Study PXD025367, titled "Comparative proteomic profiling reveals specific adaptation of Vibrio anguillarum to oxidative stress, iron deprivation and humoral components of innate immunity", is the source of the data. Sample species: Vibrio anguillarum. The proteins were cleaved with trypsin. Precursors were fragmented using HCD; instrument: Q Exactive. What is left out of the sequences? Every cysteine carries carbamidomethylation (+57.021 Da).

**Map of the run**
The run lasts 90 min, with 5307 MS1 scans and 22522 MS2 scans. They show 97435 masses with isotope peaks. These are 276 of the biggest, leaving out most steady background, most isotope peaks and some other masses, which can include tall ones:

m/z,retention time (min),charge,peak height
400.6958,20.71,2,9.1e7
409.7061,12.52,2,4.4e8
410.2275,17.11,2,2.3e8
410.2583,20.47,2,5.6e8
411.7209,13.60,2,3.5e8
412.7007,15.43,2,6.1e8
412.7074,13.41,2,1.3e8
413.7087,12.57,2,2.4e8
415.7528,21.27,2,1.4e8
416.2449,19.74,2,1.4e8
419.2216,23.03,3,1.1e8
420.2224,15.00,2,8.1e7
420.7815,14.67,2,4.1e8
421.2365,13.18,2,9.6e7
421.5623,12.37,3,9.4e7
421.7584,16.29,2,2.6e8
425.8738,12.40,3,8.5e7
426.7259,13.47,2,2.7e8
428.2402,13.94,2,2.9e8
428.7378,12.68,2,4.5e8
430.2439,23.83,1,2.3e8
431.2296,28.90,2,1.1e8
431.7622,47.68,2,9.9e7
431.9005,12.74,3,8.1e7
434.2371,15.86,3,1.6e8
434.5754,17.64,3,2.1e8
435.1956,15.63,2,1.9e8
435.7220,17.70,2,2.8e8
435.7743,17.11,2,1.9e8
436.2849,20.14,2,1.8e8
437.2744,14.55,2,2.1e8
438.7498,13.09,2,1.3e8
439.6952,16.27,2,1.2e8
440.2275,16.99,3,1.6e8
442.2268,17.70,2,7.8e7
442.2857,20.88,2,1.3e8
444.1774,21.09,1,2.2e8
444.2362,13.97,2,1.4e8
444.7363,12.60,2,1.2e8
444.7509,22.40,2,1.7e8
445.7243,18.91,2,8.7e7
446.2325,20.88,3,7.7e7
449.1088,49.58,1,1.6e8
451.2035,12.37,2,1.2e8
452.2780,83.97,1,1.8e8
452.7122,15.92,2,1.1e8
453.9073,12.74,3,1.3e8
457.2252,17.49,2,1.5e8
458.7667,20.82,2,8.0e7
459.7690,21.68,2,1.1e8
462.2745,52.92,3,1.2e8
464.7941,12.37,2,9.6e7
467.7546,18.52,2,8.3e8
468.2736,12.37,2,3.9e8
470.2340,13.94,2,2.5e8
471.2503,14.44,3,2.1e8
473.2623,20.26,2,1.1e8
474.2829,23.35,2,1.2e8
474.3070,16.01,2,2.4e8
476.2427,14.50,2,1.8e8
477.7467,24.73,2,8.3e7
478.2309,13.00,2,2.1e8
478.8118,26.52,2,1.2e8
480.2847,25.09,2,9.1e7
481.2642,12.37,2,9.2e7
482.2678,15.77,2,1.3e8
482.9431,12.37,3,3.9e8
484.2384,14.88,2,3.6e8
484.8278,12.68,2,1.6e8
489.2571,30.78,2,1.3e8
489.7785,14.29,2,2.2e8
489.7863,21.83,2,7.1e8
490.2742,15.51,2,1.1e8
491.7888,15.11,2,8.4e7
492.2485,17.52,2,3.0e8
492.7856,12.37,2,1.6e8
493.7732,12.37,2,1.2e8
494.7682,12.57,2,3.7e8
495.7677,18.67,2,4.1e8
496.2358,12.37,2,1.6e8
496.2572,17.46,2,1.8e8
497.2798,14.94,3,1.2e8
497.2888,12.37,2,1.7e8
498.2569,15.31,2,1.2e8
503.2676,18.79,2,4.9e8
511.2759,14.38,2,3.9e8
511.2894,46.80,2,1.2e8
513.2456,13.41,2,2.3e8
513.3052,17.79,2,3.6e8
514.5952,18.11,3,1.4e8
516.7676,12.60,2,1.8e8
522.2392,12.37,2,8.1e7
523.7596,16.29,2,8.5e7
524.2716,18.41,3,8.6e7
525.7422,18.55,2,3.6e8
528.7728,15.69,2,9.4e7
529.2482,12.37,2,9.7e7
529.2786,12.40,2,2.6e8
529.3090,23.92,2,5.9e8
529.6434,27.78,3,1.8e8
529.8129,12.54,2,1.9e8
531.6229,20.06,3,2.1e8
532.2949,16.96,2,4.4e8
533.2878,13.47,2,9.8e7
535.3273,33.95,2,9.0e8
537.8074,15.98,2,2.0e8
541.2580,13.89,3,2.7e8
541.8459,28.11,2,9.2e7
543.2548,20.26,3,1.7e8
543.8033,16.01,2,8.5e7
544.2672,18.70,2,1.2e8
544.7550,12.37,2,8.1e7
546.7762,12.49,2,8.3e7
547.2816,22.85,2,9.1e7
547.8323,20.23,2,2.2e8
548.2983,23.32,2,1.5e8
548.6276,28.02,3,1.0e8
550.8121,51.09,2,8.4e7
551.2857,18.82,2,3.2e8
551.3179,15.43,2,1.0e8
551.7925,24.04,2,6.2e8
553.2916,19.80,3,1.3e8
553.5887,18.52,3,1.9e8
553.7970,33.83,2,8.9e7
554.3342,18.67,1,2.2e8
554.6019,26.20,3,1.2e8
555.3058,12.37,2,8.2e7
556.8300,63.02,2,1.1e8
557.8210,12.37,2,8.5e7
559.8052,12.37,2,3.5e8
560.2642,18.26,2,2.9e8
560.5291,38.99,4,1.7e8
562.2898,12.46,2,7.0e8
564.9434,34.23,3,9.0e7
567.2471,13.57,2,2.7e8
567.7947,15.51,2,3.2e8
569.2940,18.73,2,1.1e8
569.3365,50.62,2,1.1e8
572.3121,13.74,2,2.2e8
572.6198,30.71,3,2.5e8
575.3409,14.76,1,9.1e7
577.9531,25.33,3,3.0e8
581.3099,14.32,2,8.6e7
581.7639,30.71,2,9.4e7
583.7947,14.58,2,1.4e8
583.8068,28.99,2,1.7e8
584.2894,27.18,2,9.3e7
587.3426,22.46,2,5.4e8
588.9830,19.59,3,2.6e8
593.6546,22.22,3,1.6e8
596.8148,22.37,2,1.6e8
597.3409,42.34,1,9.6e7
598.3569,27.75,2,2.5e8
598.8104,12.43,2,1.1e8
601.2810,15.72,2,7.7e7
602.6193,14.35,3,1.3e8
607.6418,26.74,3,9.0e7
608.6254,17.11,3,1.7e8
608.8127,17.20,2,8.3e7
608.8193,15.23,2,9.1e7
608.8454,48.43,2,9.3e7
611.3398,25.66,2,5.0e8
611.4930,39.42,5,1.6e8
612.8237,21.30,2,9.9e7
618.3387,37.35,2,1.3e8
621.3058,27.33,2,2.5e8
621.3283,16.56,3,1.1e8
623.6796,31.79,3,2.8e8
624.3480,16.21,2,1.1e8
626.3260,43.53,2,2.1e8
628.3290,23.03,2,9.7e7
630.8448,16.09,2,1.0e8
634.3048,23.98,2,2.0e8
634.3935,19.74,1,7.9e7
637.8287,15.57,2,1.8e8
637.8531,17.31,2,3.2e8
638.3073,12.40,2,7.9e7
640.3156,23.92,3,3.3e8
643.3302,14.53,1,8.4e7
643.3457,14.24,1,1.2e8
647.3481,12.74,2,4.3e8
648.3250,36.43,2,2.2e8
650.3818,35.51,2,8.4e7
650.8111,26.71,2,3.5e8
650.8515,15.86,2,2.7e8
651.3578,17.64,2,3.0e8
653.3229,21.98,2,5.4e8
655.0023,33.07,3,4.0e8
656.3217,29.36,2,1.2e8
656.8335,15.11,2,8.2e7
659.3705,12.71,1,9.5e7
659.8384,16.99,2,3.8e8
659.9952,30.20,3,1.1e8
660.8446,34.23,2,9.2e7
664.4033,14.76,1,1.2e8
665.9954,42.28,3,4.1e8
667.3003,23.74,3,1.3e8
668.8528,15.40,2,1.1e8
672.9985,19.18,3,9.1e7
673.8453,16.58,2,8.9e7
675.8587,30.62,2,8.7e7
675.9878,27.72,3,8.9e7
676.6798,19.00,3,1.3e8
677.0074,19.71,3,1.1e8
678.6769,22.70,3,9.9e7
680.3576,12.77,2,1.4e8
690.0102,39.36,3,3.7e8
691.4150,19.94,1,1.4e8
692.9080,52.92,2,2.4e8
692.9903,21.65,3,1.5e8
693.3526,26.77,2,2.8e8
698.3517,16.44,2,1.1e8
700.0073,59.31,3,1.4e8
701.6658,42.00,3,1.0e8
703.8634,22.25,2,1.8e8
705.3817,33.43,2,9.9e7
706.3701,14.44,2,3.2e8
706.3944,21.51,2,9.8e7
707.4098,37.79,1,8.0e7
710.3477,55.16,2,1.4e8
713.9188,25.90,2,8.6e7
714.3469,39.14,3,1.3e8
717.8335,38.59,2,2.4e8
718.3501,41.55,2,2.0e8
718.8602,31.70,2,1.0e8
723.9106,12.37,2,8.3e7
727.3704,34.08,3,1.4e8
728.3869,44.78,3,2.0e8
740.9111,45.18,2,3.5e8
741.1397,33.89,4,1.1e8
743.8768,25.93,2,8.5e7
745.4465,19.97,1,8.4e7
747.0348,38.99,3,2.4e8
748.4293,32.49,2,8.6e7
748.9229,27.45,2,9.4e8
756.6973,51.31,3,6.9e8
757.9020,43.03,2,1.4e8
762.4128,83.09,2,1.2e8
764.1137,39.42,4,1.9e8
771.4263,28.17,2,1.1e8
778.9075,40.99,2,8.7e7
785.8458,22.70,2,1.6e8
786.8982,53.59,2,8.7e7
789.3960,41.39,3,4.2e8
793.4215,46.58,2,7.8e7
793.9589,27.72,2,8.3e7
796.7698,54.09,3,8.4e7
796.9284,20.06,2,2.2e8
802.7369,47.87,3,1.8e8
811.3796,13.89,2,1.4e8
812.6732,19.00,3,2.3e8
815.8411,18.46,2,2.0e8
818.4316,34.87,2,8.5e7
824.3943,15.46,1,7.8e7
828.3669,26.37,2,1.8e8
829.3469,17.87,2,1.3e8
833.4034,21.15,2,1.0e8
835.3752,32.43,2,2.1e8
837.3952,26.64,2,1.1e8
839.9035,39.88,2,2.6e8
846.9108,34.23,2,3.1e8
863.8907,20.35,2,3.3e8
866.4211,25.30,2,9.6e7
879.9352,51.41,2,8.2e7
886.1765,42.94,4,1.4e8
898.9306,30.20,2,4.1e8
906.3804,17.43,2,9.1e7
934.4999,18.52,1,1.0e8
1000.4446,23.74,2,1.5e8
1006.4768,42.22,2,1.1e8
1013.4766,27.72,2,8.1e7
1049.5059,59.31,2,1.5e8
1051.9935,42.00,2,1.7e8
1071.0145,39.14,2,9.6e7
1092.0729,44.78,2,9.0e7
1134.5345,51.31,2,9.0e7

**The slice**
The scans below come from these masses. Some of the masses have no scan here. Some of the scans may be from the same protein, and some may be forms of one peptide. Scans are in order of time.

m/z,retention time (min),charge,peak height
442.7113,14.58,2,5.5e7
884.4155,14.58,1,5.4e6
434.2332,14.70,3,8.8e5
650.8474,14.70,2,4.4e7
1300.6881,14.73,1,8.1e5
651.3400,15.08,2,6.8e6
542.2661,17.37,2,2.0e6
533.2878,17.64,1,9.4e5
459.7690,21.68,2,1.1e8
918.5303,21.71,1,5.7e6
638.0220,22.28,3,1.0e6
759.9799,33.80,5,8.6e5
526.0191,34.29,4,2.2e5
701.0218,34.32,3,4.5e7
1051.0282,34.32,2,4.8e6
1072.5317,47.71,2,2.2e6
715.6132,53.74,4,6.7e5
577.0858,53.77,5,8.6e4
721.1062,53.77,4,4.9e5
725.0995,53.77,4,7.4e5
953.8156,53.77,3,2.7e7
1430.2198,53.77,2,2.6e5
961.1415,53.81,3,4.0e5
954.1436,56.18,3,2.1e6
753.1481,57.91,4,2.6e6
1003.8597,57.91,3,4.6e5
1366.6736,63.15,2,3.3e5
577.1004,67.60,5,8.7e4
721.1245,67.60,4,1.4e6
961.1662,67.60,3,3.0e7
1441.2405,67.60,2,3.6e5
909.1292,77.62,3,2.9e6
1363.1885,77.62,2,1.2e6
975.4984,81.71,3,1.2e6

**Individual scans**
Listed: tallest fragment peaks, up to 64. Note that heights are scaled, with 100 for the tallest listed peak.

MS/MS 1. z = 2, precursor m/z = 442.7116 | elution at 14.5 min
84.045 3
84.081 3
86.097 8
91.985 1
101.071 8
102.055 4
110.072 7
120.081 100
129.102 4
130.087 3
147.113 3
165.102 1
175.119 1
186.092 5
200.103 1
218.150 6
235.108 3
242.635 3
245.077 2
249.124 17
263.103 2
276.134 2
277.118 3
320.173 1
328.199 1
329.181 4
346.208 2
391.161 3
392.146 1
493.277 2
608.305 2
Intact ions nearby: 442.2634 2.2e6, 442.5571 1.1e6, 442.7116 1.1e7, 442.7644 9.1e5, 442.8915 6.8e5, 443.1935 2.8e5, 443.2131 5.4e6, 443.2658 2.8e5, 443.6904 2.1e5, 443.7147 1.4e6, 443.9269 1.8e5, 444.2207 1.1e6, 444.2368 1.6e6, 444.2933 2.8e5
Putative peptide: FEDFQAK
P(correct): 85%
Next best: nothing close
Source protein: Thioredoxin peroxidase (DYL72_11195, A0A191W1Y9)
Fragment ions: imm(E-H2O) = 84.045 | imm(K-NH3) = 84.081 | imm(Q) = 101.071 | imm(E) = 102.055 | imm(F) = 120.081 | y1-H2O = 129.102 | y1-NH3 = 130.087 | y1 = 147.113 | internal QA = 200.103 | y2 = 218.150 | internal DF-CO = 235.108 | internal ED = 245.077 | a2 = 249.124 | internal DF = 263.103 | internal FQ = 276.134 | b2 = 277.118 | y3-H2O = 328.199 | y3-NH3 = 329.181 | y3 = 346.208 | internal DFQ = 391.161 | b3 = 392.146 | y4 = 493.277 | y5 = 608.305

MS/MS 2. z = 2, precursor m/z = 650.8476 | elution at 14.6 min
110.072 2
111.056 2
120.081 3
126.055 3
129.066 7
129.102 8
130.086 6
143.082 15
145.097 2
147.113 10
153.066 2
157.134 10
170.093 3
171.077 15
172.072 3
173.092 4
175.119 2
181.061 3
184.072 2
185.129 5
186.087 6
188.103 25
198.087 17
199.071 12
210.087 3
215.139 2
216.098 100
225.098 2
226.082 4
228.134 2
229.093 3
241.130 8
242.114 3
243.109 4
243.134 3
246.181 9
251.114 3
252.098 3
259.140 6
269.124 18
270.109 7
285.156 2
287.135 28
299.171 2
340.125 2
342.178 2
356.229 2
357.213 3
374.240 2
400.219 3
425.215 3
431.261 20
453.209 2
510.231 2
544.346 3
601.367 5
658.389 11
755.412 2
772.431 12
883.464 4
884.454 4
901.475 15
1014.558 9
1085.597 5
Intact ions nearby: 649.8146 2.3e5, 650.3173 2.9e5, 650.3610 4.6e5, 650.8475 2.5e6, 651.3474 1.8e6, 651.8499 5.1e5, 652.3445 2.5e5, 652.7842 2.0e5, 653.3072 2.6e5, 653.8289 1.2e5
Putative peptide: NTAIENGGIGQVK
P(correct): 99%
Next best: nothing close
Source protein: Thioredoxin peroxidase (DYL72_11195, A0A191W1Y9)
Fragment ions: y1-H2O = 129.102 | y1-NH3 = 130.086 | internal TA-CO = 145.097 | y1 = 147.113 | internal AI-CO = 157.134 | internal NG = 172.072 | internal TA = 173.092 | internal AI = 185.129 | internal GQ = 186.087 | a2 = 188.103 | b2-H2O = 198.087 | b2-NH3 = 199.071 | internal IE-CO = 215.139 | b2 = 216.098 | internal QV = 228.134 | internal NGG = 229.093 | internal IE = 243.134 | y2 = 246.181 | a3 = 259.140 | b3-H2O = 269.124 | b3-NH3 = 270.109 | internal GQV = 285.156 | b3 = 287.135 | internal IGQ = 299.171 | internal NGGI = 342.178 | y3-H2O = 356.229 | y3-NH3 = 357.213 | y3 = 374.240 | b4 = 400.219 | y4 = 431.261 | y5 = 544.346 | y6 = 601.367 | y7 = 658.389 | y8-NH3 = 755.412 | y8 = 772.431 | y9-H2O = 883.464 | y9-NH3 = 884.454 | y9 = 901.475 | y10 = 1014.558 | y11 = 1085.597

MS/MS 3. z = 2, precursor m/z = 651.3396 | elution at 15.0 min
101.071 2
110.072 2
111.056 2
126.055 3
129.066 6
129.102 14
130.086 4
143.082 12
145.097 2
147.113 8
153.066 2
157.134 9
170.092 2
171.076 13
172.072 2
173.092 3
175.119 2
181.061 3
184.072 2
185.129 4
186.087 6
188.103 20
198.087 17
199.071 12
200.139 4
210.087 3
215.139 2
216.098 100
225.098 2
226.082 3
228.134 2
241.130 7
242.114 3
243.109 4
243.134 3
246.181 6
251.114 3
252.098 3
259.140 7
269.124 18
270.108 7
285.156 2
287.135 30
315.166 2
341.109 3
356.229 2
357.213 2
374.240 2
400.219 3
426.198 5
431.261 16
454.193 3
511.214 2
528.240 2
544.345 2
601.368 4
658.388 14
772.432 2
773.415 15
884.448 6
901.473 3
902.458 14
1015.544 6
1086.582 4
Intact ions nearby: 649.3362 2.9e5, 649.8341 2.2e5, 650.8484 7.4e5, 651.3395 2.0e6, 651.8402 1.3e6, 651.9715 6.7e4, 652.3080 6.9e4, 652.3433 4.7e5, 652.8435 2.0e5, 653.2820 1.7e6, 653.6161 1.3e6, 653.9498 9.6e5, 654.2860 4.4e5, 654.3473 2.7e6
Relative to scan 2, this peptide measures about 0.98 Da heavier. Recurring here: that scan's b4, y1, y2, y3, y4, y5, y6 and y7. Moved by the same mass: that scan's y8 to 773.415, y9 to 902.458, y10 to 1015.544, y11 to 1086.582.
Putative peptide: NTAIEN(+0.98)GGIGQVK
P(correct): 99%
Next best: nothing close
Source protein: Thioredoxin peroxidase (DYL72_11195, A0A191W1Y9)
Fragment ions: imm(Q) = 101.071 | y1-H2O = 129.102 | y1-NH3 = 130.086 | internal TA-CO = 145.097 | y1 = 147.113 | internal AI-CO = 157.134 | internal TA = 173.092 | internal AI = 185.129 | internal GQ = 186.087 | a2 = 188.103 | b2-H2O = 198.087 | b2-NH3 = 199.071 | internal QV-CO = 200.139 | internal IE-CO = 215.139 | b2 = 216.098 | internal QV = 228.134 | internal IE = 243.134 | y2 = 246.181 | a3 = 259.140 | b3-H2O = 269.124 | b3-NH3 = 270.108 | internal GQV = 285.156 | b3 = 287.135 | y3-H2O = 356.229 | y3-NH3 = 357.213 | y3 = 374.240 | b4 = 400.219 | y4 = 431.261 | y5 = 544.345 | y6 = 601.368 | y7 = 658.388 | y8 = 773.415 | y9-H2O = 884.448 | y9 = 902.458 | y10 = 1015.544 | y11 = 1086.582

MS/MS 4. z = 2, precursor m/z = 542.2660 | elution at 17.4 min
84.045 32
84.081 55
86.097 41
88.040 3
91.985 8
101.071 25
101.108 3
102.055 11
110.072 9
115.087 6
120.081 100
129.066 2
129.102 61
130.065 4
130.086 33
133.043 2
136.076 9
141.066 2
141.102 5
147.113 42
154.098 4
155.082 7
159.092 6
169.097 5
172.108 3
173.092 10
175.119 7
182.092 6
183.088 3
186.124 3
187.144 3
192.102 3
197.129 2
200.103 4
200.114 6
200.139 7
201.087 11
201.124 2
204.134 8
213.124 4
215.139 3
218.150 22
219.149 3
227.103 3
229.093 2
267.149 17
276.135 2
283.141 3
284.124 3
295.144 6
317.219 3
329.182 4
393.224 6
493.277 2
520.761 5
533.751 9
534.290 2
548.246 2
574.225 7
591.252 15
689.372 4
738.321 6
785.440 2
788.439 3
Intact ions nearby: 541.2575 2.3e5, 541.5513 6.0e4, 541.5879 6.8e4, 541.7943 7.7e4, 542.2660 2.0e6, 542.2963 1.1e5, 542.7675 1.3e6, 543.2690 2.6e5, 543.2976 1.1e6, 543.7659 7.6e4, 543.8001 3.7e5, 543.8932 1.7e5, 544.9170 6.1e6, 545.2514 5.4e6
Compared with scan 1, this peptide measures about 199.11 Da heavier. Recurring here: that scan's y1, y2 and y4. Moved by the same mass: that scan's b3 to 591.252 (b4 here).
Putative peptide: (+43.01)-RFEDFQAK
P(correct): 85%
Next best: nothing close
Source protein: Thioredoxin peroxidase (DYL72_11195, A0A191W1Y9)
Fragment ions: imm(E-H2O) = 84.045 | imm(K-NH3) = 84.081 | imm(D) = 88.040 | imm(Q) = 101.071 | imm(K) = 101.108 | imm(E) = 102.055 | imm(F) = 120.081 | y1-H2O = 129.102 | y1-NH3 = 130.086 | y1 = 147.113 | b1 = 200.114 | y2-H2O = 200.139 | y2-NH3 = 201.124 | y2 = 218.150 | y3-NH3 = 329.182 | y4 = 493.277 | parent-NH3++ = 533.751 | b4-NH3 = 574.225 | b4 = 591.252 | b5 = 738.321

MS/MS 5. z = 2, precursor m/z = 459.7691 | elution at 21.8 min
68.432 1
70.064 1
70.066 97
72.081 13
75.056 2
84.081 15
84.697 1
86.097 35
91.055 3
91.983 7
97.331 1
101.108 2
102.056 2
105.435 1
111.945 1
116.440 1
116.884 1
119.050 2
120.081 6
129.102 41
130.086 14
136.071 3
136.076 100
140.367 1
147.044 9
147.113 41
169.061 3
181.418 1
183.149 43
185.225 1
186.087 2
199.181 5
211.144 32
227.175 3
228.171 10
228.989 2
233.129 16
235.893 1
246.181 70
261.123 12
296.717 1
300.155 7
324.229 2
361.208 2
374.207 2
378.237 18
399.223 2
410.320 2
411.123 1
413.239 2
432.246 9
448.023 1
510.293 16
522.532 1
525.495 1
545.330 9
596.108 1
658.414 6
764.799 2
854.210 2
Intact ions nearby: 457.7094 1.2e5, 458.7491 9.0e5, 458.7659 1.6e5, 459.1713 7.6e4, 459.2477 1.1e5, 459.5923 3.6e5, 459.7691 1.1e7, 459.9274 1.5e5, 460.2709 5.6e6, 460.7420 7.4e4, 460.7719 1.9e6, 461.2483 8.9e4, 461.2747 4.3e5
Putative peptide: YPLIADVK
P(correct): 99%
Next best: nothing close
Source protein: Thioredoxin peroxidase (DYL72_11195, A0A191W1Y9)
Fragment ions: imm(P) = 70.066 | imm(V) = 72.081 | imm(K-NH3) = 84.081 | imm(L/I) = 86.097 | imm(K) = 101.108 | y1-H2O = 129.102 | y1-NH3 = 130.086 | imm(Y) = 136.076 | y1 = 147.113 | internal PL-CO = 183.149 | internal LI-CO = 199.181 | internal PL = 211.144 | internal LI = 227.175 | y2-H2O = 228.171 | a2 = 233.129 | y2 = 246.181 | b2 = 261.123 | internal IAD = 300.155 | internal PLI = 324.229 | y3 = 361.208 | b3 = 374.207 | y7++ = 378.237 | internal IADV = 399.223 | internal LIAD = 413.239 | y4 = 432.246 | internal PLIAD = 510.293 | y5 = 545.330 | y6 = 658.414

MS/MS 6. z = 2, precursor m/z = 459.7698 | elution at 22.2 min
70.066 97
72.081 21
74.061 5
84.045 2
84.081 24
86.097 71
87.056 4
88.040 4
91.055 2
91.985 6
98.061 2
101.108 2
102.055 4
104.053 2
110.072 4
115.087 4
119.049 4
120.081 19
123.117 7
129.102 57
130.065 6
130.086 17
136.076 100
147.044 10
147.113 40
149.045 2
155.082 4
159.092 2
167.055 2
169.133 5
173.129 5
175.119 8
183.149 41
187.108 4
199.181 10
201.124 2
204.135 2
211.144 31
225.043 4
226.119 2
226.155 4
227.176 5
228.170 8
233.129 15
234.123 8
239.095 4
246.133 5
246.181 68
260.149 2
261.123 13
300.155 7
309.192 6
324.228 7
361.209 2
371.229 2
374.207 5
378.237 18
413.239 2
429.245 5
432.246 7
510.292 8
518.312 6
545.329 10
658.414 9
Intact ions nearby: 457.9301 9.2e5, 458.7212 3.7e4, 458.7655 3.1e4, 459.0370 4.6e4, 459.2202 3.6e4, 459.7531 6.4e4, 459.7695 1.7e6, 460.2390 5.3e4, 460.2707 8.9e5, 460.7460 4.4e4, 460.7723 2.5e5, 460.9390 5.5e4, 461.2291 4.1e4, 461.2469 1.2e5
Same precursor as scan 5 and at about the same time. Recurring here: scan 5's b3, y1, y2, y3, y4, y5, y6 and y7++.
Putative peptide: YPLIADVK
P(correct): 99%
Next best: nothing close
Source protein: Thioredoxin peroxidase (DYL72_11195, A0A191W1Y9)
Fragment ions: imm(P) = 70.066 | imm(V) = 72.081 | imm(K-NH3) = 84.081 | imm(L/I) = 86.097 | imm(D) = 88.040 | imm(K) = 101.108 | y1-H2O = 129.102 | y1-NH3 = 130.086 | imm(Y) = 136.076 | y1 = 147.113 | internal PL-CO = 183.149 | internal LI-CO = 199.181 | internal PL = 211.144 | internal LI = 227.176 | y2-H2O = 228.170 | a2 = 233.129 | y2 = 246.181 | b2 = 261.123 | internal IAD = 300.155 | internal PLI = 324.228 | y3 = 361.209 | b3 = 374.207 | y7++ = 378.237 | internal LIAD = 413.239 | y4 = 432.246 | internal PLIAD = 510.292 | y5 = 545.329 | y6 = 658.414

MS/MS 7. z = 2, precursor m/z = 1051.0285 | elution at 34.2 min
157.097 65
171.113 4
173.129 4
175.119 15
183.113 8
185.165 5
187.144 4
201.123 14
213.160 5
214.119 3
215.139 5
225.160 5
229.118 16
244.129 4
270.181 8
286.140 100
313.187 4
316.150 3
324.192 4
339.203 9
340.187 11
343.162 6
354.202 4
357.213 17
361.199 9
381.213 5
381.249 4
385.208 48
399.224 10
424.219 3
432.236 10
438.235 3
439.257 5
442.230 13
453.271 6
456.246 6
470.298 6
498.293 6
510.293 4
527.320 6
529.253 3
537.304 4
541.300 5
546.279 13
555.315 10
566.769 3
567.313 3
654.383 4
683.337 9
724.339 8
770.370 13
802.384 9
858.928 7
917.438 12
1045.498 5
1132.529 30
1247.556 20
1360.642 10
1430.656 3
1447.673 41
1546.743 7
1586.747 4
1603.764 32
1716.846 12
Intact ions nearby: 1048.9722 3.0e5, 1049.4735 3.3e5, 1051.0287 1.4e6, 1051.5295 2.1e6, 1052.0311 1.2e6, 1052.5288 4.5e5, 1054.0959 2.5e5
Putative peptide: GVEVIGVSIDSQFSHNAWR
P(correct): 99%
Next best: nothing close
Source protein: Thioredoxin peroxidase (DYL72_11195, A0A191W1Y9)
Fragment ions: b2 = 157.097 | internal IG = 171.113 | internal SI-CO = 173.129 | y1 = 175.119 | internal SI-H2O = 183.113 | internal VI-CO = 185.165 | internal SI = 201.123 | internal VI = 213.160 | internal VE = 229.118 | internal GVS = 244.129 | internal VIG = 270.181 | b3 = 286.140 | internal SID = 316.150 | a4 = 357.213 | y2 = 361.199 | b4 = 385.208 | internal EVIG = 399.224 | y3 = 432.236 | a5 = 470.298 | b5 = 498.293 | a6 = 527.320 | y4-NH3 = 529.253 | b6-H2O = 537.304 | y4 = 546.279 | b6 = 555.315 | y9++ = 566.769 | b7 = 654.383 | y5 = 683.337 | y12++ = 724.339 | y6 = 770.370 | y14++ = 802.384 | y15++ = 858.928 | y7 = 917.438 | y8 = 1045.498 | y9 = 1132.529 | y10 = 1247.556 | y11 = 1360.642 | y12-NH3 = 1430.656 | y12 = 1447.673 | y13 = 1546.743 | y14-NH3 = 1586.747 | y14 = 1603.764 | y15 = 1716.846

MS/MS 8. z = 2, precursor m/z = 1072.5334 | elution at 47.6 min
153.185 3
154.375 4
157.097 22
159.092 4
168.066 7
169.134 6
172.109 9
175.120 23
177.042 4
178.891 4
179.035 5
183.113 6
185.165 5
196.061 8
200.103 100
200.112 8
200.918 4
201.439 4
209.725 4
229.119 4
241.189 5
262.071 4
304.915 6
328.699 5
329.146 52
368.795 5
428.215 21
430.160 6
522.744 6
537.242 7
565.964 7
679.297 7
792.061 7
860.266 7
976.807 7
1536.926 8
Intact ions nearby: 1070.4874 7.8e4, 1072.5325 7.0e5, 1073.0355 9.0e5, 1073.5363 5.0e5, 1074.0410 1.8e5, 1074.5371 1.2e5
Putative peptide: (+43.01)-GVEVIGVSIDSQFSHNAWR
P(correct): 40%
Next best: nothing close
Source protein: Thioredoxin peroxidase (DYL72_11195, A0A191W1Y9), if the peptide is right
Fragment ions: internal GV = 157.097 | imm(W) = 159.092 | a2 = 172.109 | y1 = 175.120 | b2 = 200.103 | internal VE = 229.119 | b3 = 329.146 | b4 = 428.215

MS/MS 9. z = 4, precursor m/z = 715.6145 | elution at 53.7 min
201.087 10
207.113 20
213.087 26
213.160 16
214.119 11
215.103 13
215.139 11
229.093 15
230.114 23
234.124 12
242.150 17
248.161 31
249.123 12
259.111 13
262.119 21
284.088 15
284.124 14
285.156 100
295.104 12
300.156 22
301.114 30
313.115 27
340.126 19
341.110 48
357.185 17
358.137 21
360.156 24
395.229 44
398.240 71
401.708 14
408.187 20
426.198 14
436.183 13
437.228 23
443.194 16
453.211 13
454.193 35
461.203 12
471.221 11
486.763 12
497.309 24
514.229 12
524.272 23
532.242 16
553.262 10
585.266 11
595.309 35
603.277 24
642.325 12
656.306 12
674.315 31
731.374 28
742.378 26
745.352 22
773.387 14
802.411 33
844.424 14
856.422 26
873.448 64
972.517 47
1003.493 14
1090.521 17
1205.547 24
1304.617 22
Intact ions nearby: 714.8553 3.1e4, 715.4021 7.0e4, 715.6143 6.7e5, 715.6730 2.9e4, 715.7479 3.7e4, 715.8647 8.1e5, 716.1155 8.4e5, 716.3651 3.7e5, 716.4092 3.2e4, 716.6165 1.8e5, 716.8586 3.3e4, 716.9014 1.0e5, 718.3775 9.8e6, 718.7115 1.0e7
Putative peptide: KAPDFTAAAVLGNGEIVDSFNFAEFTK
P(correct): 99%
Next best: nothing close
Source protein: Thioredoxin peroxidase (DYL72_11195, A0A191W1Y9)
Fragment ions: internal AAA = 214.119 | internal GNG = 229.093 | internal AAV = 242.150 | y2 = 248.161 | internal APD = 284.124 | internal LGN = 285.156 | internal GEI = 300.156 | internal NGE = 301.114 | b7-H2O++ = 357.185 | internal GNGE = 358.137 | internal PDF = 360.156 | y3 = 395.229 | b8++ = 401.708 | b9++ = 437.228 | internal PDFT = 461.203 | b10++ = 486.763 | y4 = 524.272 | internal PDFTA = 532.242 | y5 = 595.309 | y10++ = 603.277 | b6-H2O = 642.325 | b7 = 731.374 | y6 = 742.378 | b8 = 802.411 | y7 = 856.422 | b9 = 873.448 | b10 = 972.517 | y8 = 1003.493 | y9 = 1090.521 | y10 = 1205.547 | y11 = 1304.617

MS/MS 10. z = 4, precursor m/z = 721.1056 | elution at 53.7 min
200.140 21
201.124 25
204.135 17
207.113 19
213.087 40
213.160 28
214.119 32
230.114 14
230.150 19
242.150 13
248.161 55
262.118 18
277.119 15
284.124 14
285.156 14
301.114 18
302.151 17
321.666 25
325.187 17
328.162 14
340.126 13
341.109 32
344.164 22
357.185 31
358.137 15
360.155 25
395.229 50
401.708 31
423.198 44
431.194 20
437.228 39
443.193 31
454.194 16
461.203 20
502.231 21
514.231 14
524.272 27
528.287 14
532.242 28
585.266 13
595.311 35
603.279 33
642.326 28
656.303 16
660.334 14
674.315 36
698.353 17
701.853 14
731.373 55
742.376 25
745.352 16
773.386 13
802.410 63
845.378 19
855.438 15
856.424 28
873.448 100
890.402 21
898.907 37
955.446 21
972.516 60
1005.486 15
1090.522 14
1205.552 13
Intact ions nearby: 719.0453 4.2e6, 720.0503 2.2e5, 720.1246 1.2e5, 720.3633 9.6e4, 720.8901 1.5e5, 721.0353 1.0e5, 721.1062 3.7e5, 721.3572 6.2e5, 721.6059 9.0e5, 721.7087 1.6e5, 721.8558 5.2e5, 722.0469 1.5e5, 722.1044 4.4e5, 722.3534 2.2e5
Relative to scan 9, this peptide measures about 21.96 Da heavier. The peaks in common include that scan's y3, y4, y5, y6, y7, y9, y10 and y10++.
Putative peptide: KAPDFTAAAVLGNGEIVDSFNFAEFTK with a sodium ion in place of a proton (+21.982 Da); the site is not settled
P(correct): 90%
Next best: nothing close
Source protein: Thioredoxin peroxidase (DYL72_11195, A0A191W1Y9)
Fragment ions: b2 = 200.140 | internal PD = 213.087 | internal VL = 213.160 | internal AAA = 214.119 | y2-H2O = 230.150 | internal AAV = 242.150 | y2 = 248.161 | internal FN = 262.118 | internal EF = 277.119 | internal APD = 284.124 | internal LGN = 285.156 | b6-H2O++ = 321.666 | b7-H2O++ = 357.185 | internal PDF = 360.155 | y3 = 395.229 | b8++ = 401.708 | internal APDF = 431.194 | b9++ = 437.228 | internal PDFT = 461.203 | y4 = 524.272 | internal PDFTA = 532.242 | y5 = 595.311 | y10++ = 603.279 | b6-H2O = 642.326 | b6 = 660.334 | b7 = 731.373 | y6 = 742.376 | b8 = 802.410 | b9-H2O = 855.438 | y7 = 856.424 | b9 = 873.448 | y16-NH3++ = 890.402 | y16++ = 898.907 | y17++ = 955.446 | b10 = 972.516 | y9 = 1090.522 | y10 = 1205.552

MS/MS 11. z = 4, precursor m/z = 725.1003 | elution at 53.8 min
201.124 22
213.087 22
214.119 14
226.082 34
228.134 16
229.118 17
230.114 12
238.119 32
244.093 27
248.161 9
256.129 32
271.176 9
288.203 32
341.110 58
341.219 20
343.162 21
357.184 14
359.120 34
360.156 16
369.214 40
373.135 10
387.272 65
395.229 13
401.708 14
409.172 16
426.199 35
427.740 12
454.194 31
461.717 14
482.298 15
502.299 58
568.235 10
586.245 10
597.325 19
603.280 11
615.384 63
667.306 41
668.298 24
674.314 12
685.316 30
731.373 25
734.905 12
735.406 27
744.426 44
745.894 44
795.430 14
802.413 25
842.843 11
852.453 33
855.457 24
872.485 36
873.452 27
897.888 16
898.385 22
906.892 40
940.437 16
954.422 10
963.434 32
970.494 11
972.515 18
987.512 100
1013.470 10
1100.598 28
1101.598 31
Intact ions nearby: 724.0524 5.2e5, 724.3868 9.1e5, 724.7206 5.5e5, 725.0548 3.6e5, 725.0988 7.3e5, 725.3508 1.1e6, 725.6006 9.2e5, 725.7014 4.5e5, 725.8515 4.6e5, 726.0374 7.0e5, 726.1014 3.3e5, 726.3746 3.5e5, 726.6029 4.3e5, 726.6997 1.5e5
Putative peptide: KAPDFTAAAVLGNGEIVDSFNFAEFTK + a calcium ion in place of two protons (+37.947 Da) (site open)
P(correct): 40%
Next best: nothing close
Source protein: Thioredoxin peroxidase (DYL72_11195, A0A191W1Y9), if the peptide is right
Fragment ions: y2 = 248.161 | b7-H2O++ = 357.184 | y3 = 395.229 | b8++ = 401.708 | y10++ = 603.280 | b7 = 731.373 | b8 = 802.413 | b9 = 873.452 | y16-H2O++ = 897.888 | y16-NH3++ = 898.385 | y16++ = 906.892 | y17-H2O++ = 954.422 | y17++ = 963.434 | b10 = 972.515

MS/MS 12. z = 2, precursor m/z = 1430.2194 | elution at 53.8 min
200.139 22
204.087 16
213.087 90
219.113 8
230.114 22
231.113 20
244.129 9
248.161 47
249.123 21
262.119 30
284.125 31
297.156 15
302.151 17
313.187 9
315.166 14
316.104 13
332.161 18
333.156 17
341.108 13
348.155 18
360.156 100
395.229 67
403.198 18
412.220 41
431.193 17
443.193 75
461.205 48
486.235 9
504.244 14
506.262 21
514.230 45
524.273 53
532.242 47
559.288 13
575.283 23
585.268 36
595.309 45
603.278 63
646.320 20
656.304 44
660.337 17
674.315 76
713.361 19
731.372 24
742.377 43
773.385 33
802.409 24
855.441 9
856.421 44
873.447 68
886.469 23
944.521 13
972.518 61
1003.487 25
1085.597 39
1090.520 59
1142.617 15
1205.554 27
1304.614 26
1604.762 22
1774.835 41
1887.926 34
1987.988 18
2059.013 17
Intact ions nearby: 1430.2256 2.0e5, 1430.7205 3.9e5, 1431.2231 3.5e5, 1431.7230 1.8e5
Same neutral mass as scan 9, at another charge and at about the same time. Recurring here: scan 9's y4, y5, y6, y7, y8, y9, y10 and y11.
Putative peptide: KAPDFTAAAVLGNGEIVDSFNFAEFTK
P(correct): 99%
Next best: nothing close
Source protein: Thioredoxin peroxidase (DYL72_11195, A0A191W1Y9)
Fragment ions: b2 = 200.139 | internal PD = 213.087 | internal FA = 219.113 | internal FT-H2O = 231.113 | internal TAA = 244.129 | y2 = 248.161 | internal FT = 249.123 | internal FN = 262.119 | internal APD = 284.125 | internal AAAV = 313.187 | internal TAAA = 315.166 | internal NFA = 333.156 | internal FAE = 348.155 | internal PDF = 360.156 | y3 = 395.229 | b4 = 412.220 | internal APDF = 431.193 | internal PDFT = 461.205 | y4-H2O = 506.262 | y4 = 524.273 | internal PDFTA = 532.242 | b5 = 559.288 | y5 = 595.309 | internal PDFTAA = 603.278 | b6 = 660.337 | b7-H2O = 713.361 | b7 = 731.372 | y6 = 742.377 | b8 = 802.409 | b9-H2O = 855.441 | y7 = 856.421 | b9 = 873.447 | a10 = 944.521 | b10 = 972.518 | y8 = 1003.487 | b11 = 1085.597 | y9 = 1090.520 | b12 = 1142.617 | y10 = 1205.554 | y11 = 1304.614 | y16 = 1774.835 | y17 = 1887.926

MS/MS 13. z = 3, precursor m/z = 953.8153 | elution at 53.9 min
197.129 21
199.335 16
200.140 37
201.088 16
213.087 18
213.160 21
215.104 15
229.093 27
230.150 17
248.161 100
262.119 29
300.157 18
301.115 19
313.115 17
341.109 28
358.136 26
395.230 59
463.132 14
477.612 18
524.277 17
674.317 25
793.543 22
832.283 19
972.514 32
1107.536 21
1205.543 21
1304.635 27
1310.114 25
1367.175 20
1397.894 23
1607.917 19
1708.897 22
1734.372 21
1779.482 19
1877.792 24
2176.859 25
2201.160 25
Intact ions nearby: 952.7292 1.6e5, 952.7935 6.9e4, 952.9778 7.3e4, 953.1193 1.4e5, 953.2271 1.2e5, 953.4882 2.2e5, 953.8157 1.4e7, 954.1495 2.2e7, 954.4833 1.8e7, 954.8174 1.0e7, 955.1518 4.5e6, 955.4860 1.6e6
The same neutral mass as scan 12, at another charge and at about the same time. Recurring here: that scan's b2, b10, y2, y3, y4, y10 and y11.
Putative peptide: KAPDFTAAAVLGNGEIVDSFNFAEFTK
P(correct): 90%
Next best: nothing close
Source protein: Thioredoxin peroxidase (DYL72_11195, A0A191W1Y9)
Fragment ions: b2 = 200.140 | internal GNG = 229.093 | y2-H2O = 230.150 | y2 = 248.161 | internal GEI = 300.157 | internal NGE = 301.115 | internal GNGE = 358.136 | y3 = 395.230 | y4 = 524.277 | b10 = 972.514 | y10 = 1205.543 | y11 = 1304.635

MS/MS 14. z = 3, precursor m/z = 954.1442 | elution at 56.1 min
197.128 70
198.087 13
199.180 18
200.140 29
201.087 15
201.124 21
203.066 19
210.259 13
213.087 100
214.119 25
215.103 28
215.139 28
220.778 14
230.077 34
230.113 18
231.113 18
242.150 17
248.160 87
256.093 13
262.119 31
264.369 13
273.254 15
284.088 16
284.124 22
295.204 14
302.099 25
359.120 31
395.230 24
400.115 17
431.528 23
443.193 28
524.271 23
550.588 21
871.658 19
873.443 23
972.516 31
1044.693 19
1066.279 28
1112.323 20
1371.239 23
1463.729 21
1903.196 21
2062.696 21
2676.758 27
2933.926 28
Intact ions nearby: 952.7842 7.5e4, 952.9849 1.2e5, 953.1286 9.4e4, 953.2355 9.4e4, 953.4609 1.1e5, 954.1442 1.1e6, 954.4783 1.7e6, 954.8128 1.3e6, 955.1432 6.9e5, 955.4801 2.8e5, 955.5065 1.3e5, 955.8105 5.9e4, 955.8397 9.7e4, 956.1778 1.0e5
Putative peptide: KAPDFTAAAVLGN(+0.98)GEIVDSFNFAEFTK
P(correct): 45%
Next best: KAPDFTAAAVLGNGEIVDSFN(+0.98)FAEFTK, probability 10%
Source protein: Thioredoxin peroxidase (DYL72_11195, A0A191W1Y9), if the peptide is right
Fragment ions, taking the likeliest candidate: b2 = 200.140 | y2 = 248.160 | y3 = 395.230 | y4 = 524.271 | b9 = 873.443 | b10 = 972.516

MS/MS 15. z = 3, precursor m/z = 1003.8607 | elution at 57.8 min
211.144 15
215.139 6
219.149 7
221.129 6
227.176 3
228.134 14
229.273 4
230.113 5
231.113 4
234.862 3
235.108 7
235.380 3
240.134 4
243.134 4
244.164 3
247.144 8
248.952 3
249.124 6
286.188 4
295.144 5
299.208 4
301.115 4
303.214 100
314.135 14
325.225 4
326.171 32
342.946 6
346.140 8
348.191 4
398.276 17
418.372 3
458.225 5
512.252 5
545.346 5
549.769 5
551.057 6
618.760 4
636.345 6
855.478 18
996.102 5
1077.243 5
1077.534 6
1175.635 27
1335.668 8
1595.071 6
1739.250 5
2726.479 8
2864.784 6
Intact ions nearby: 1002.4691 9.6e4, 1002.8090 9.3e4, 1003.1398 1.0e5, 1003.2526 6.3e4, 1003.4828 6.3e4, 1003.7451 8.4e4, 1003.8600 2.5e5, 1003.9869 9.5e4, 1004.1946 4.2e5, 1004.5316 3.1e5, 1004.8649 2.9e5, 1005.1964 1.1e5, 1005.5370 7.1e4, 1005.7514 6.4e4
Putative peptide: KAVVFFYPLDFTFVCPSELIAFDKR
P(correct): 90%
Next best: nothing close
Source protein: Thioredoxin peroxidase (DYL72_11195, A0A191W1Y9)
Fragment ions: internal PL = 211.144 | internal EL-CO = 215.139 | internal VF-CO = 219.149 | internal FT-CO = 221.129 | internal LI = 227.176 | internal FT-H2O = 231.113 | internal EL = 243.134 | internal VF = 247.144 | internal FT = 249.124 | y2-NH3 = 286.188 | internal FF = 295.144 | b3 = 299.208 | y2 = 303.214 | internal PSE = 314.135 | internal PLD = 326.171 | internal TFV = 348.191 | b4 = 398.276 | b5 = 545.346 | y5 = 636.345 | b7 = 855.478 | y10 = 1175.635 | y11 = 1335.668

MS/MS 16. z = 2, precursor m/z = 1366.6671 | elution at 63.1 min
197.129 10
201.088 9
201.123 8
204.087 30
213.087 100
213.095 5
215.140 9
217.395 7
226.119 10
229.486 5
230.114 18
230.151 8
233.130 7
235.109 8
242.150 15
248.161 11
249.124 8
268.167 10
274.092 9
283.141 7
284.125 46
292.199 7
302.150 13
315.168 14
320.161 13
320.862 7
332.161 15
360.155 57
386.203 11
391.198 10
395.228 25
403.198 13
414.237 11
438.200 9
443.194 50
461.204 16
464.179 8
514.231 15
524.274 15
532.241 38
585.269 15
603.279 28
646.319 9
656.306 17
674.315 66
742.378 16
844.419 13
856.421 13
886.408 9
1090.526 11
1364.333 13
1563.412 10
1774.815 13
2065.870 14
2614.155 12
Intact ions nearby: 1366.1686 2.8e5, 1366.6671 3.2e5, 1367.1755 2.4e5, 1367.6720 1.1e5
Putative peptide: APDFTAAAVLGNGEIVDSFNFAEFTK via the M+1 peak
P(correct): 85%
Next best: APDFTAAAVLGN(+0.98)GEIVDSFNFAEFTK, probability 5%
Source protein: Thioredoxin peroxidase (DYL72_11195, A0A191W1Y9)
Fragment ions, taking the likeliest candidate: y2-H2O = 230.151 | internal AAV = 242.150 | y2 = 248.161 | b3 = 284.125 | internal FTA-H2O = 302.150 | internal TAAA = 315.168 | internal FTA = 320.161 | internal PDF = 360.155 | internal FTAA = 391.198 | y3 = 395.228 | internal PDFT = 461.204 | internal DSFN = 464.179 | b5-H2O = 514.231 | y4 = 524.274 | b5 = 532.241 | b6-H2O = 585.269 | b6 = 603.279 | a7 = 646.319 | b7-H2O = 656.306 | b7 = 674.315 | y6 = 742.378 | b9 = 844.419 | y7 = 856.421 | y9 = 1090.526 | y16 = 1774.815

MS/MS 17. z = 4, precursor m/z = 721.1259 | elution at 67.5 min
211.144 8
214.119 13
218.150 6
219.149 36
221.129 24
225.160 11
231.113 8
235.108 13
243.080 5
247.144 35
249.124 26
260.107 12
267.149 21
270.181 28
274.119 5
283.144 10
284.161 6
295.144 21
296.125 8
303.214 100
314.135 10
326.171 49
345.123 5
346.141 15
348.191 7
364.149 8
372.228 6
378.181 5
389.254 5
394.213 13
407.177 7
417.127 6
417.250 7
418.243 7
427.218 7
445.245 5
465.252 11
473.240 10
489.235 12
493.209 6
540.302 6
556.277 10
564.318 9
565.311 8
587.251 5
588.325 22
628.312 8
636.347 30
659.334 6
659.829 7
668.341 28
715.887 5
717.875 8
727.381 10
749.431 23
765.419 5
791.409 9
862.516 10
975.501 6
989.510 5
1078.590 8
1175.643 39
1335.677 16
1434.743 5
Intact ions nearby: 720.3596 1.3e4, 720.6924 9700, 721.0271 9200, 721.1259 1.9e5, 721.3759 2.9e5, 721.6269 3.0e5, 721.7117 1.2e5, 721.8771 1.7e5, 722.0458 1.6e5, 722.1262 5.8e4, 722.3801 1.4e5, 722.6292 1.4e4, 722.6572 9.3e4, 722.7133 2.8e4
Against scan 15, the neutral mass is about 128.09 Da lighter. Shared peaks include scan 15's y2, y5, y10 and y11. Shifted by that mass: that scan's b5 to 417.250 (b4 here), b7 to 727.381 (b6 here).
Putative peptide: AVVFFYPLDFTFVCPSELIAFDKR
P(correct): 99%
Next best: nothing close
Source protein: Thioredoxin peroxidase (DYL72_11195, A0A191W1Y9)
Fragment ions: internal PL = 211.144 | internal VF-CO = 219.149 | internal FT-CO = 221.129 | internal FT-H2O = 231.113 | internal VF = 247.144 | internal FT = 249.124 | internal VC = 260.107 | internal FF-CO = 267.149 | b3 = 270.181 | internal FF = 295.144 | internal PSE-H2O = 296.125 | y2 = 303.214 | internal PSE = 314.135 | internal PLD = 326.171 | internal CPS = 345.123 | internal DFT-H2O = 346.141 | internal TFV = 348.191 | internal DFT = 364.149 | a4 = 389.254 | internal VFF = 394.213 | internal FVC = 407.177 | b4 = 417.250 | y3 = 418.243 | internal PSEL = 427.218 | internal PLDF = 473.240 | internal YPLD = 489.235 | internal PSELI = 540.302 | b5 = 564.318 | y4 = 565.311 | y10++ = 588.325 | y5 = 636.347 | y11-H2O++ = 659.334 | y11-NH3++ = 659.829 | y11++ = 668.341 | y12++ = 717.875 | b6 = 727.381 | y6 = 749.431 | y13++ = 791.409 | y7 = 862.516 | y9 = 1078.590 | y10 = 1175.643 | y11 = 1335.677 | y12 = 1434.743

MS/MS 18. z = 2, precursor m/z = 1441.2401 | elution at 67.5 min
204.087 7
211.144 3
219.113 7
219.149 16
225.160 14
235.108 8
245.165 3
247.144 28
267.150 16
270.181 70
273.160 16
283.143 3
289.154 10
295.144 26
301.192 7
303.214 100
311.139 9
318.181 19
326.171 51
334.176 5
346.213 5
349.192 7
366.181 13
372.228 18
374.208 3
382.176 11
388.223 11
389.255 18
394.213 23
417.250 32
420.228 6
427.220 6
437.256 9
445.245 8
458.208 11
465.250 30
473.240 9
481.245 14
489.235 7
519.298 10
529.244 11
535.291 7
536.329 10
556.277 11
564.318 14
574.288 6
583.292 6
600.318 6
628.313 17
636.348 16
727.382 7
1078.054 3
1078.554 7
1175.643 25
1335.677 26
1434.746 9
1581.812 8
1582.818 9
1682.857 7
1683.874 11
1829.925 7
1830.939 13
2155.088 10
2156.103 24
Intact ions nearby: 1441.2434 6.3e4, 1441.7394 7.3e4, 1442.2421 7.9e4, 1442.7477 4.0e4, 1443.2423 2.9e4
Same neutral mass as scan 17, at another charge and at about the same time. The peaks in common include that scan's b4, b5, b6, y2, y5, y10, y11 and y12.
Putative peptide: AVVFFYPLDFTFVCPSELIAFDKR
P(correct): 99%
Next best: nothing close
Source protein: Thioredoxin peroxidase (DYL72_11195, A0A191W1Y9)
Fragment ions: b3 = 270.181 | y2 = 303.214 | internal PLD = 326.171 | internal VVF = 346.213 | internal YPL = 374.208 | a4 = 389.255 | internal VFF = 394.213 | b4 = 417.250 | internal PSEL = 427.220 | internal FFY = 458.208 | internal PLDF = 473.240 | internal YPLD = 489.235 | b5 = 564.318 | internal PLDFT = 574.288 | y5 = 636.348 | b6 = 727.382 | y18++ = 1078.054 | y18++ M+1 = 1078.554 | y10 = 1175.643 | y11 = 1335.677 | y12 = 1434.746 | y13 = 1581.812 | y13 M+1 = 1582.818 | y14 = 1682.857 | y14 M+1 = 1683.874 | y15 = 1829.925 | y15 M+1 = 1830.939 | y18 = 2155.088 | y18 M+1 = 2156.103

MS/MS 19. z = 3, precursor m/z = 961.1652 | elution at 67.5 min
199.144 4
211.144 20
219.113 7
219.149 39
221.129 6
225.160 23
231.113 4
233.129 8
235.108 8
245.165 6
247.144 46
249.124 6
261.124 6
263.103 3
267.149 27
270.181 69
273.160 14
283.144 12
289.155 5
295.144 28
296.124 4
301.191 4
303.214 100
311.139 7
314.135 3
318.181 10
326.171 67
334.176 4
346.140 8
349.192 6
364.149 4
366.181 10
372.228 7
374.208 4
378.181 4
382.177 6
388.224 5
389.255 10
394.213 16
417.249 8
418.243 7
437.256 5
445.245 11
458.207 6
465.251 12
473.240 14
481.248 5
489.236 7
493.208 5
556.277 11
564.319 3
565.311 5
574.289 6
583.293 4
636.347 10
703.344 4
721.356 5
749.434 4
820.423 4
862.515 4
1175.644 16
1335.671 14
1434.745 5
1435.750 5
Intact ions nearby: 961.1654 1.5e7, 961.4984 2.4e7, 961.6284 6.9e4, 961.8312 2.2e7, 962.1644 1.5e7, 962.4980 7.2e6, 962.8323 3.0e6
The same neutral mass as scan 17, at another charge and at about the same time. Recurring here: that scan's y3, y4, y5, y6, y7, y10, y11 and y12.
Putative peptide: AVVFFYPLDFTFVCPSELIAFDKR
P(correct): 99%
Next best: nothing close
Source protein: Thioredoxin peroxidase (DYL72_11195, A0A191W1Y9)
Fragment ions: b3 = 270.181 | internal PSE-H2O = 296.124 | y2 = 303.214 | internal PSE = 314.135 | internal PLD = 326.171 | internal DFT-H2O = 346.140 | internal DFT = 364.149 | internal YPL = 374.208 | a4 = 389.255 | internal VFF = 394.213 | b4 = 417.249 | y3 = 418.243 | internal FFY = 458.207 | internal PLDF = 473.240 | internal YPLD = 489.236 | b5 = 564.319 | y4 = 565.311 | internal PLDFT = 574.289 | y5 = 636.347 | internal PLDFTF = 721.356 | y6 = 749.434 | y7 = 862.515 | y10 = 1175.644 | y11 = 1335.671 | y12 = 1434.745 | y12 M+1 = 1435.750

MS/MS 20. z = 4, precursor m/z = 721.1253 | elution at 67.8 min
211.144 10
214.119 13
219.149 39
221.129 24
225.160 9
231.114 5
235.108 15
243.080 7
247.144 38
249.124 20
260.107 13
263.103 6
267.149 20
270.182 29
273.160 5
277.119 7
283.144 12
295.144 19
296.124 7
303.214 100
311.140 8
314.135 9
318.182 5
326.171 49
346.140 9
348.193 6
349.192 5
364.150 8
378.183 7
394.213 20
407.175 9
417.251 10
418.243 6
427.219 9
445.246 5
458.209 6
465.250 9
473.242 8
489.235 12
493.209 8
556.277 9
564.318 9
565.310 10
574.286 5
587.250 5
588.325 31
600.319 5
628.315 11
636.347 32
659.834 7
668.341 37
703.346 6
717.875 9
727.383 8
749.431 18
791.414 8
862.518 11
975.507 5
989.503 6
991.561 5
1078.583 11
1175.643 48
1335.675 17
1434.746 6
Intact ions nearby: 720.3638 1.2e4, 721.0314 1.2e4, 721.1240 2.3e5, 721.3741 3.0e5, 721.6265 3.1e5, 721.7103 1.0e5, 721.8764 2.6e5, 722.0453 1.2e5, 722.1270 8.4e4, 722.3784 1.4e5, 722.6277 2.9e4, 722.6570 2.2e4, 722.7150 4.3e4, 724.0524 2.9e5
The same neutral mass as scan 19, in a different charge state and at about the same time. Recurring here: that scan's y3, y4, y5, y6, y7, y10, y11 and y12.
Putative peptide: AVVFFYPLDFTFVCPSELIAFDKR
P(correct): 99%
Next best: nothing close
Source protein: Thioredoxin peroxidase (DYL72_11195, A0A191W1Y9)
Fragment ions: internal PL = 211.144 | internal VF-CO = 219.149 | internal FT-CO = 221.129 | internal FT-H2O = 231.114 | internal DF-CO = 235.108 | internal VF = 247.144 | internal FT = 249.124 | internal VC = 260.107 | internal DF = 263.103 | internal FF-CO = 267.149 | b3 = 270.182 | internal FY-CO = 283.144 | internal FF = 295.144 | internal PSE-H2O = 296.124 | y2 = 303.214 | internal FY = 311.140 | internal PSE = 314.135 | internal PLD = 326.171 | internal DFT-H2O = 346.140 | internal TFV = 348.193 | internal DFT = 364.150 | internal VFF = 394.213 | internal FVC = 407.175 | b4 = 417.251 | y3 = 418.243 | internal PSEL = 427.219 | internal FFY = 458.209 | internal PLDF = 473.242 | internal YPLD = 489.235 | b5 = 564.318 | y4 = 565.310 | internal PLDFT = 574.286 | y10++ = 588.325 | y5 = 636.347 | y11-NH3++ = 659.834 | y11++ = 668.341 | y12++ = 717.875 | b6 = 727.383 | y6 = 749.431 | y13++ = 791.414 | y7 = 862.518 | y8 = 991.561 | y9 = 1078.583 | y10 = 1175.643 | y11 = 1335.675 | y12 = 1434.746

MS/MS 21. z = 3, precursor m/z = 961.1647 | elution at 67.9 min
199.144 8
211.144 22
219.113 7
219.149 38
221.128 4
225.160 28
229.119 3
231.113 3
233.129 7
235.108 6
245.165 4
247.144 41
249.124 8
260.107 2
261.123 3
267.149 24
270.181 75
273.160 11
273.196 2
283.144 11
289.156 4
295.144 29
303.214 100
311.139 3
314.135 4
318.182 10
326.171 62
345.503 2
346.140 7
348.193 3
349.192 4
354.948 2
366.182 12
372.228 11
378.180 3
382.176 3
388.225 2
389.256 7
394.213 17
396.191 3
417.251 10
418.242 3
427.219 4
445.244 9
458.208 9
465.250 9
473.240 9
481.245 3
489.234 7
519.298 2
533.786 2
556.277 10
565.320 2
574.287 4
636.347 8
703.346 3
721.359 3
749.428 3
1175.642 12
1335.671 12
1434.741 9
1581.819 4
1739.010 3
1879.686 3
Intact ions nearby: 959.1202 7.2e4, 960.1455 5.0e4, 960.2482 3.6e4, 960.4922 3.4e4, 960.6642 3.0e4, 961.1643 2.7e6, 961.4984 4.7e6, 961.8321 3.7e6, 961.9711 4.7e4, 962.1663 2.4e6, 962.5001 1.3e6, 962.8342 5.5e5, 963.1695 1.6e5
The same neutral mass as scan 20, in a different charge state and at about the same time. The peaks in common include that scan's b4, y2, y3, y5, y6, y10, y11 and y12.
Putative peptide: AVVFFYPLDFTFVCPSELIAFDKR
P(correct): 90%
Next best: nothing close
Source protein: Thioredoxin peroxidase (DYL72_11195, A0A191W1Y9)
Fragment ions: b3 = 270.181 | y2 = 303.214 | internal PSE = 314.135 | internal PLD = 326.171 | internal TFV = 348.193 | internal FTF-H2O = 378.180 | a4 = 389.256 | internal VFF = 394.213 | internal FTF = 396.191 | b4 = 417.251 | y3 = 418.242 | internal PSEL = 427.219 | internal FFY = 458.208 | internal PLDF = 473.240 | internal YPLD = 489.234 | internal PLDFT = 574.287 | y5 = 636.347 | internal PLDFTF = 721.359 | y6 = 749.428 | y10 = 1175.642 | y11 = 1335.671 | y12 = 1434.741 | y13 = 1581.819

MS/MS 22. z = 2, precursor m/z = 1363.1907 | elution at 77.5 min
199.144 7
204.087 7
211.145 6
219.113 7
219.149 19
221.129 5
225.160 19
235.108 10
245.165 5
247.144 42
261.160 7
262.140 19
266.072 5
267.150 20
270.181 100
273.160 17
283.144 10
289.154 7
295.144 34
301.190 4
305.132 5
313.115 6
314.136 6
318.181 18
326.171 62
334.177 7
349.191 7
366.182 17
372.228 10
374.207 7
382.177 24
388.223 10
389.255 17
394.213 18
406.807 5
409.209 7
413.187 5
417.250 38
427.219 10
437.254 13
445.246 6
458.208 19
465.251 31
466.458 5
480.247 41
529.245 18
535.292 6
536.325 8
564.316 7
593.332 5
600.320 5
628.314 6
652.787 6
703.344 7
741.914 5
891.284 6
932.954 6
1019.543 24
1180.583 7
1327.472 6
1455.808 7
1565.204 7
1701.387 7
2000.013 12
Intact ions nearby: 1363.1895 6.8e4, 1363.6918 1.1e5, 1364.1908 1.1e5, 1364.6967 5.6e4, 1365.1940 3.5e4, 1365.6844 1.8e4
Compared with scan 18, this peptide measures about 156.10 Da lighter. Shared peaks include that scan's b3, b4 and b5. Moved by the same mass: scan 18's y5 to 480.247 (y4 here), y10 to 1019.543 (y9 here).
Putative peptide: AVVFFYPLDFTFVCPSELIAFDK
P(correct): 90%
Next best: nothing close
Source protein: Thioredoxin peroxidase (DYL72_11195, A0A191W1Y9)
Fragment ions: y2 = 262.140 | b3 = 270.181 | internal PSE = 314.136 | internal PLD = 326.171 | internal YPL = 374.207 | a4 = 389.255 | internal VFF = 394.213 | y3 = 409.209 | b4 = 417.250 | internal PSEL = 427.219 | internal FFY = 458.208 | y4 = 480.247 | a5 = 536.325 | b5 = 564.316 | y5 = 593.332 | y9 = 1019.543

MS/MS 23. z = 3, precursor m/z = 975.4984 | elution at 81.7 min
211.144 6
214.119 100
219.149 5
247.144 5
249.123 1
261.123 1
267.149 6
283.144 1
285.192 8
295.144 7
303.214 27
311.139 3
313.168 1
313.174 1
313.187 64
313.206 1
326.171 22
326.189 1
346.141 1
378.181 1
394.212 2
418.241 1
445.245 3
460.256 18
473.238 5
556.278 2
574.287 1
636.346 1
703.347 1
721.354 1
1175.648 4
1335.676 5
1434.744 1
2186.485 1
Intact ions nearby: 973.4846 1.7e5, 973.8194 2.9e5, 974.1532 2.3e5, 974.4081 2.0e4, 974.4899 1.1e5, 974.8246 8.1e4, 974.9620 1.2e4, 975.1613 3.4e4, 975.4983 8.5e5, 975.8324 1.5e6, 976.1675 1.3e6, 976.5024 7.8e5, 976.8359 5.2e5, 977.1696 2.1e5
Putative peptide: (+43.01)-AVVFFYPLDFTFVCPSELIAFDKR
P(correct): 40%
Next best: nothing close
Source protein: Thioredoxin peroxidase (DYL72_11195, A0A191W1Y9), if the peptide is right
Fragment ions: internal PL = 211.144 | b2 = 214.119 | internal VF-CO = 219.149 | internal VF = 247.144 | internal FT = 249.123 | internal YP = 261.123 | internal FF-CO = 267.149 | internal FY-CO = 283.144 | a3 = 285.192 | internal FF = 295.144 | y2 = 303.214 | internal FY = 311.139 | b3 = 313.187 | internal PLD = 326.171 | internal VFF = 394.212 | y3 = 418.241 | b4 = 460.256 | internal PLDF = 473.238 | internal PLDFT = 574.287 | y5 = 636.346 | internal PLDFTF = 721.354 | y10 = 1175.648 | y11 = 1335.676 | y12 = 1434.744

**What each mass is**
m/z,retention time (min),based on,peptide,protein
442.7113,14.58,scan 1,FEDFQAK,Thioredoxin peroxidase (A0A191W1Y9)
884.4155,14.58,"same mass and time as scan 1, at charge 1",FEDFQAK,Thioredoxin peroxidase (A0A191W1Y9)
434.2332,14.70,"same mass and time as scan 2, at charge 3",NTAIENGGIGQVK,Thioredoxin peroxidase (A0A191W1Y9)
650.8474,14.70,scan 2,NTAIENGGIGQVK,Thioredoxin peroxidase (A0A191W1Y9)
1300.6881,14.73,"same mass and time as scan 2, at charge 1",NTAIENGGIGQVK,Thioredoxin peroxidase (A0A191W1Y9)
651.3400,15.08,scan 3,NTAIEN(+0.98)GGIGQVK,Thioredoxin peroxidase (A0A191W1Y9)
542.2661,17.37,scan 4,(+43.01)-RFEDFQAK,Thioredoxin peroxidase (A0A191W1Y9)
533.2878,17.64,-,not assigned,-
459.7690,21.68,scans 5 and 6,YPLIADVK,Thioredoxin peroxidase (A0A191W1Y9)
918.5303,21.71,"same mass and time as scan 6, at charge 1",YPLIADVK,Thioredoxin peroxidase (A0A191W1Y9)
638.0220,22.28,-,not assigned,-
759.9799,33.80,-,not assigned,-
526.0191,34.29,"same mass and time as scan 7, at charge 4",GVEVIGVSIDSQFSHNAWR,Thioredoxin peroxidase (A0A191W1Y9)
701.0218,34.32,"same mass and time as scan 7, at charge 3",GVEVIGVSIDSQFSHNAWR,Thioredoxin peroxidase (A0A191W1Y9)
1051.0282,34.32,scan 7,GVEVIGVSIDSQFSHNAWR,Thioredoxin peroxidase (A0A191W1Y9)
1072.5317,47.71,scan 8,(+43.01)-GVEVIGVSIDSQFSHNAWR (only a guess),"Thioredoxin peroxidase (A0A191W1Y9), if the peptide is right"
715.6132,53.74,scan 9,KAPDFTAAAVLGNGEIVDSFNFAEFTK,Thioredoxin peroxidase (A0A191W1Y9)
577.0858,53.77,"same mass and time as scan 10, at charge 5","KAPDFTAAAVLGNGEIVDSFNFAEFTK plus a sodium ion in place of a proton (+21.982 Da), site not determined",Thioredoxin peroxidase (A0A191W1Y9)
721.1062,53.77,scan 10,KAPDFTAAAVLGNGEIVDSFNFAEFTK with a sodium ion in place of a proton (+21.982 Da) (unlocalised),Thioredoxin peroxidase (A0A191W1Y9)
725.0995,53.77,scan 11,KAPDFTAAAVLGNGEIVDSFNFAEFTK with a calcium ion in place of two protons (+37.947 Da) (unlocalised) (only a guess),"Thioredoxin peroxidase (A0A191W1Y9), if the peptide is right"
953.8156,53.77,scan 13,KAPDFTAAAVLGNGEIVDSFNFAEFTK,Thioredoxin peroxidase (A0A191W1Y9)
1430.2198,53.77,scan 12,KAPDFTAAAVLGNGEIVDSFNFAEFTK,Thioredoxin peroxidase (A0A191W1Y9)
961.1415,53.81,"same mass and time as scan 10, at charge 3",KAPDFTAAAVLGNGEIVDSFNFAEFTK with a sodium ion in place of a proton (+21.982 Da) (unlocalised),Thioredoxin peroxidase (A0A191W1Y9)
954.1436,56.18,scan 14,KAPDFTAAAVLGN(+0.98)GEIVDSFNFAEFTK (only a guess),"Thioredoxin peroxidase (A0A191W1Y9), if the peptide is right"
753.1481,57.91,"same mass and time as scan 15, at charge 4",KAVVFFYPLDFTFVCPSELIAFDKR,Thioredoxin peroxidase (A0A191W1Y9)
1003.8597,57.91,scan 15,KAVVFFYPLDFTFVCPSELIAFDKR,Thioredoxin peroxidase (A0A191W1Y9)
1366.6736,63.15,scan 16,APDFTAAAVLGNGEIVDSFNFAEFTK via the M+1 peak,Thioredoxin peroxidase (A0A191W1Y9)
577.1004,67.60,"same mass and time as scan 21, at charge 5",AVVFFYPLDFTFVCPSELIAFDKR,Thioredoxin peroxidase (A0A191W1Y9)
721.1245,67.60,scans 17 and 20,AVVFFYPLDFTFVCPSELIAFDKR,Thioredoxin peroxidase (A0A191W1Y9)
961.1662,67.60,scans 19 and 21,AVVFFYPLDFTFVCPSELIAFDKR,Thioredoxin peroxidase (A0A191W1Y9)
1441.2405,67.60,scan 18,AVVFFYPLDFTFVCPSELIAFDKR,Thioredoxin peroxidase (A0A191W1Y9)
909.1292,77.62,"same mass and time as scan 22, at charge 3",AVVFFYPLDFTFVCPSELIAFDK,Thioredoxin peroxidase (A0A191W1Y9)
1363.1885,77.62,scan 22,AVVFFYPLDFTFVCPSELIAFDK,Thioredoxin peroxidase (A0A191W1Y9)
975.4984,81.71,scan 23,(+43.01)-AVVFFYPLDFTFVCPSELIAFDKR (only a guess),"Thioredoxin peroxidase (A0A191W1Y9), if the peptide is right"

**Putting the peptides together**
- Scans 1, 2, 3, 4, 5, 6, 7, 9, 10, 12, 13, 15, 16, 17, 18, 19, 20, 21 and 22: 10 peptides of Thioredoxin peroxidase (DYL72_11195, A0A191W1Y9). These scans cover residues 7-33 and 36-107 of its 203 residues. Scans 8, 11, 14 and 23 may belong here too.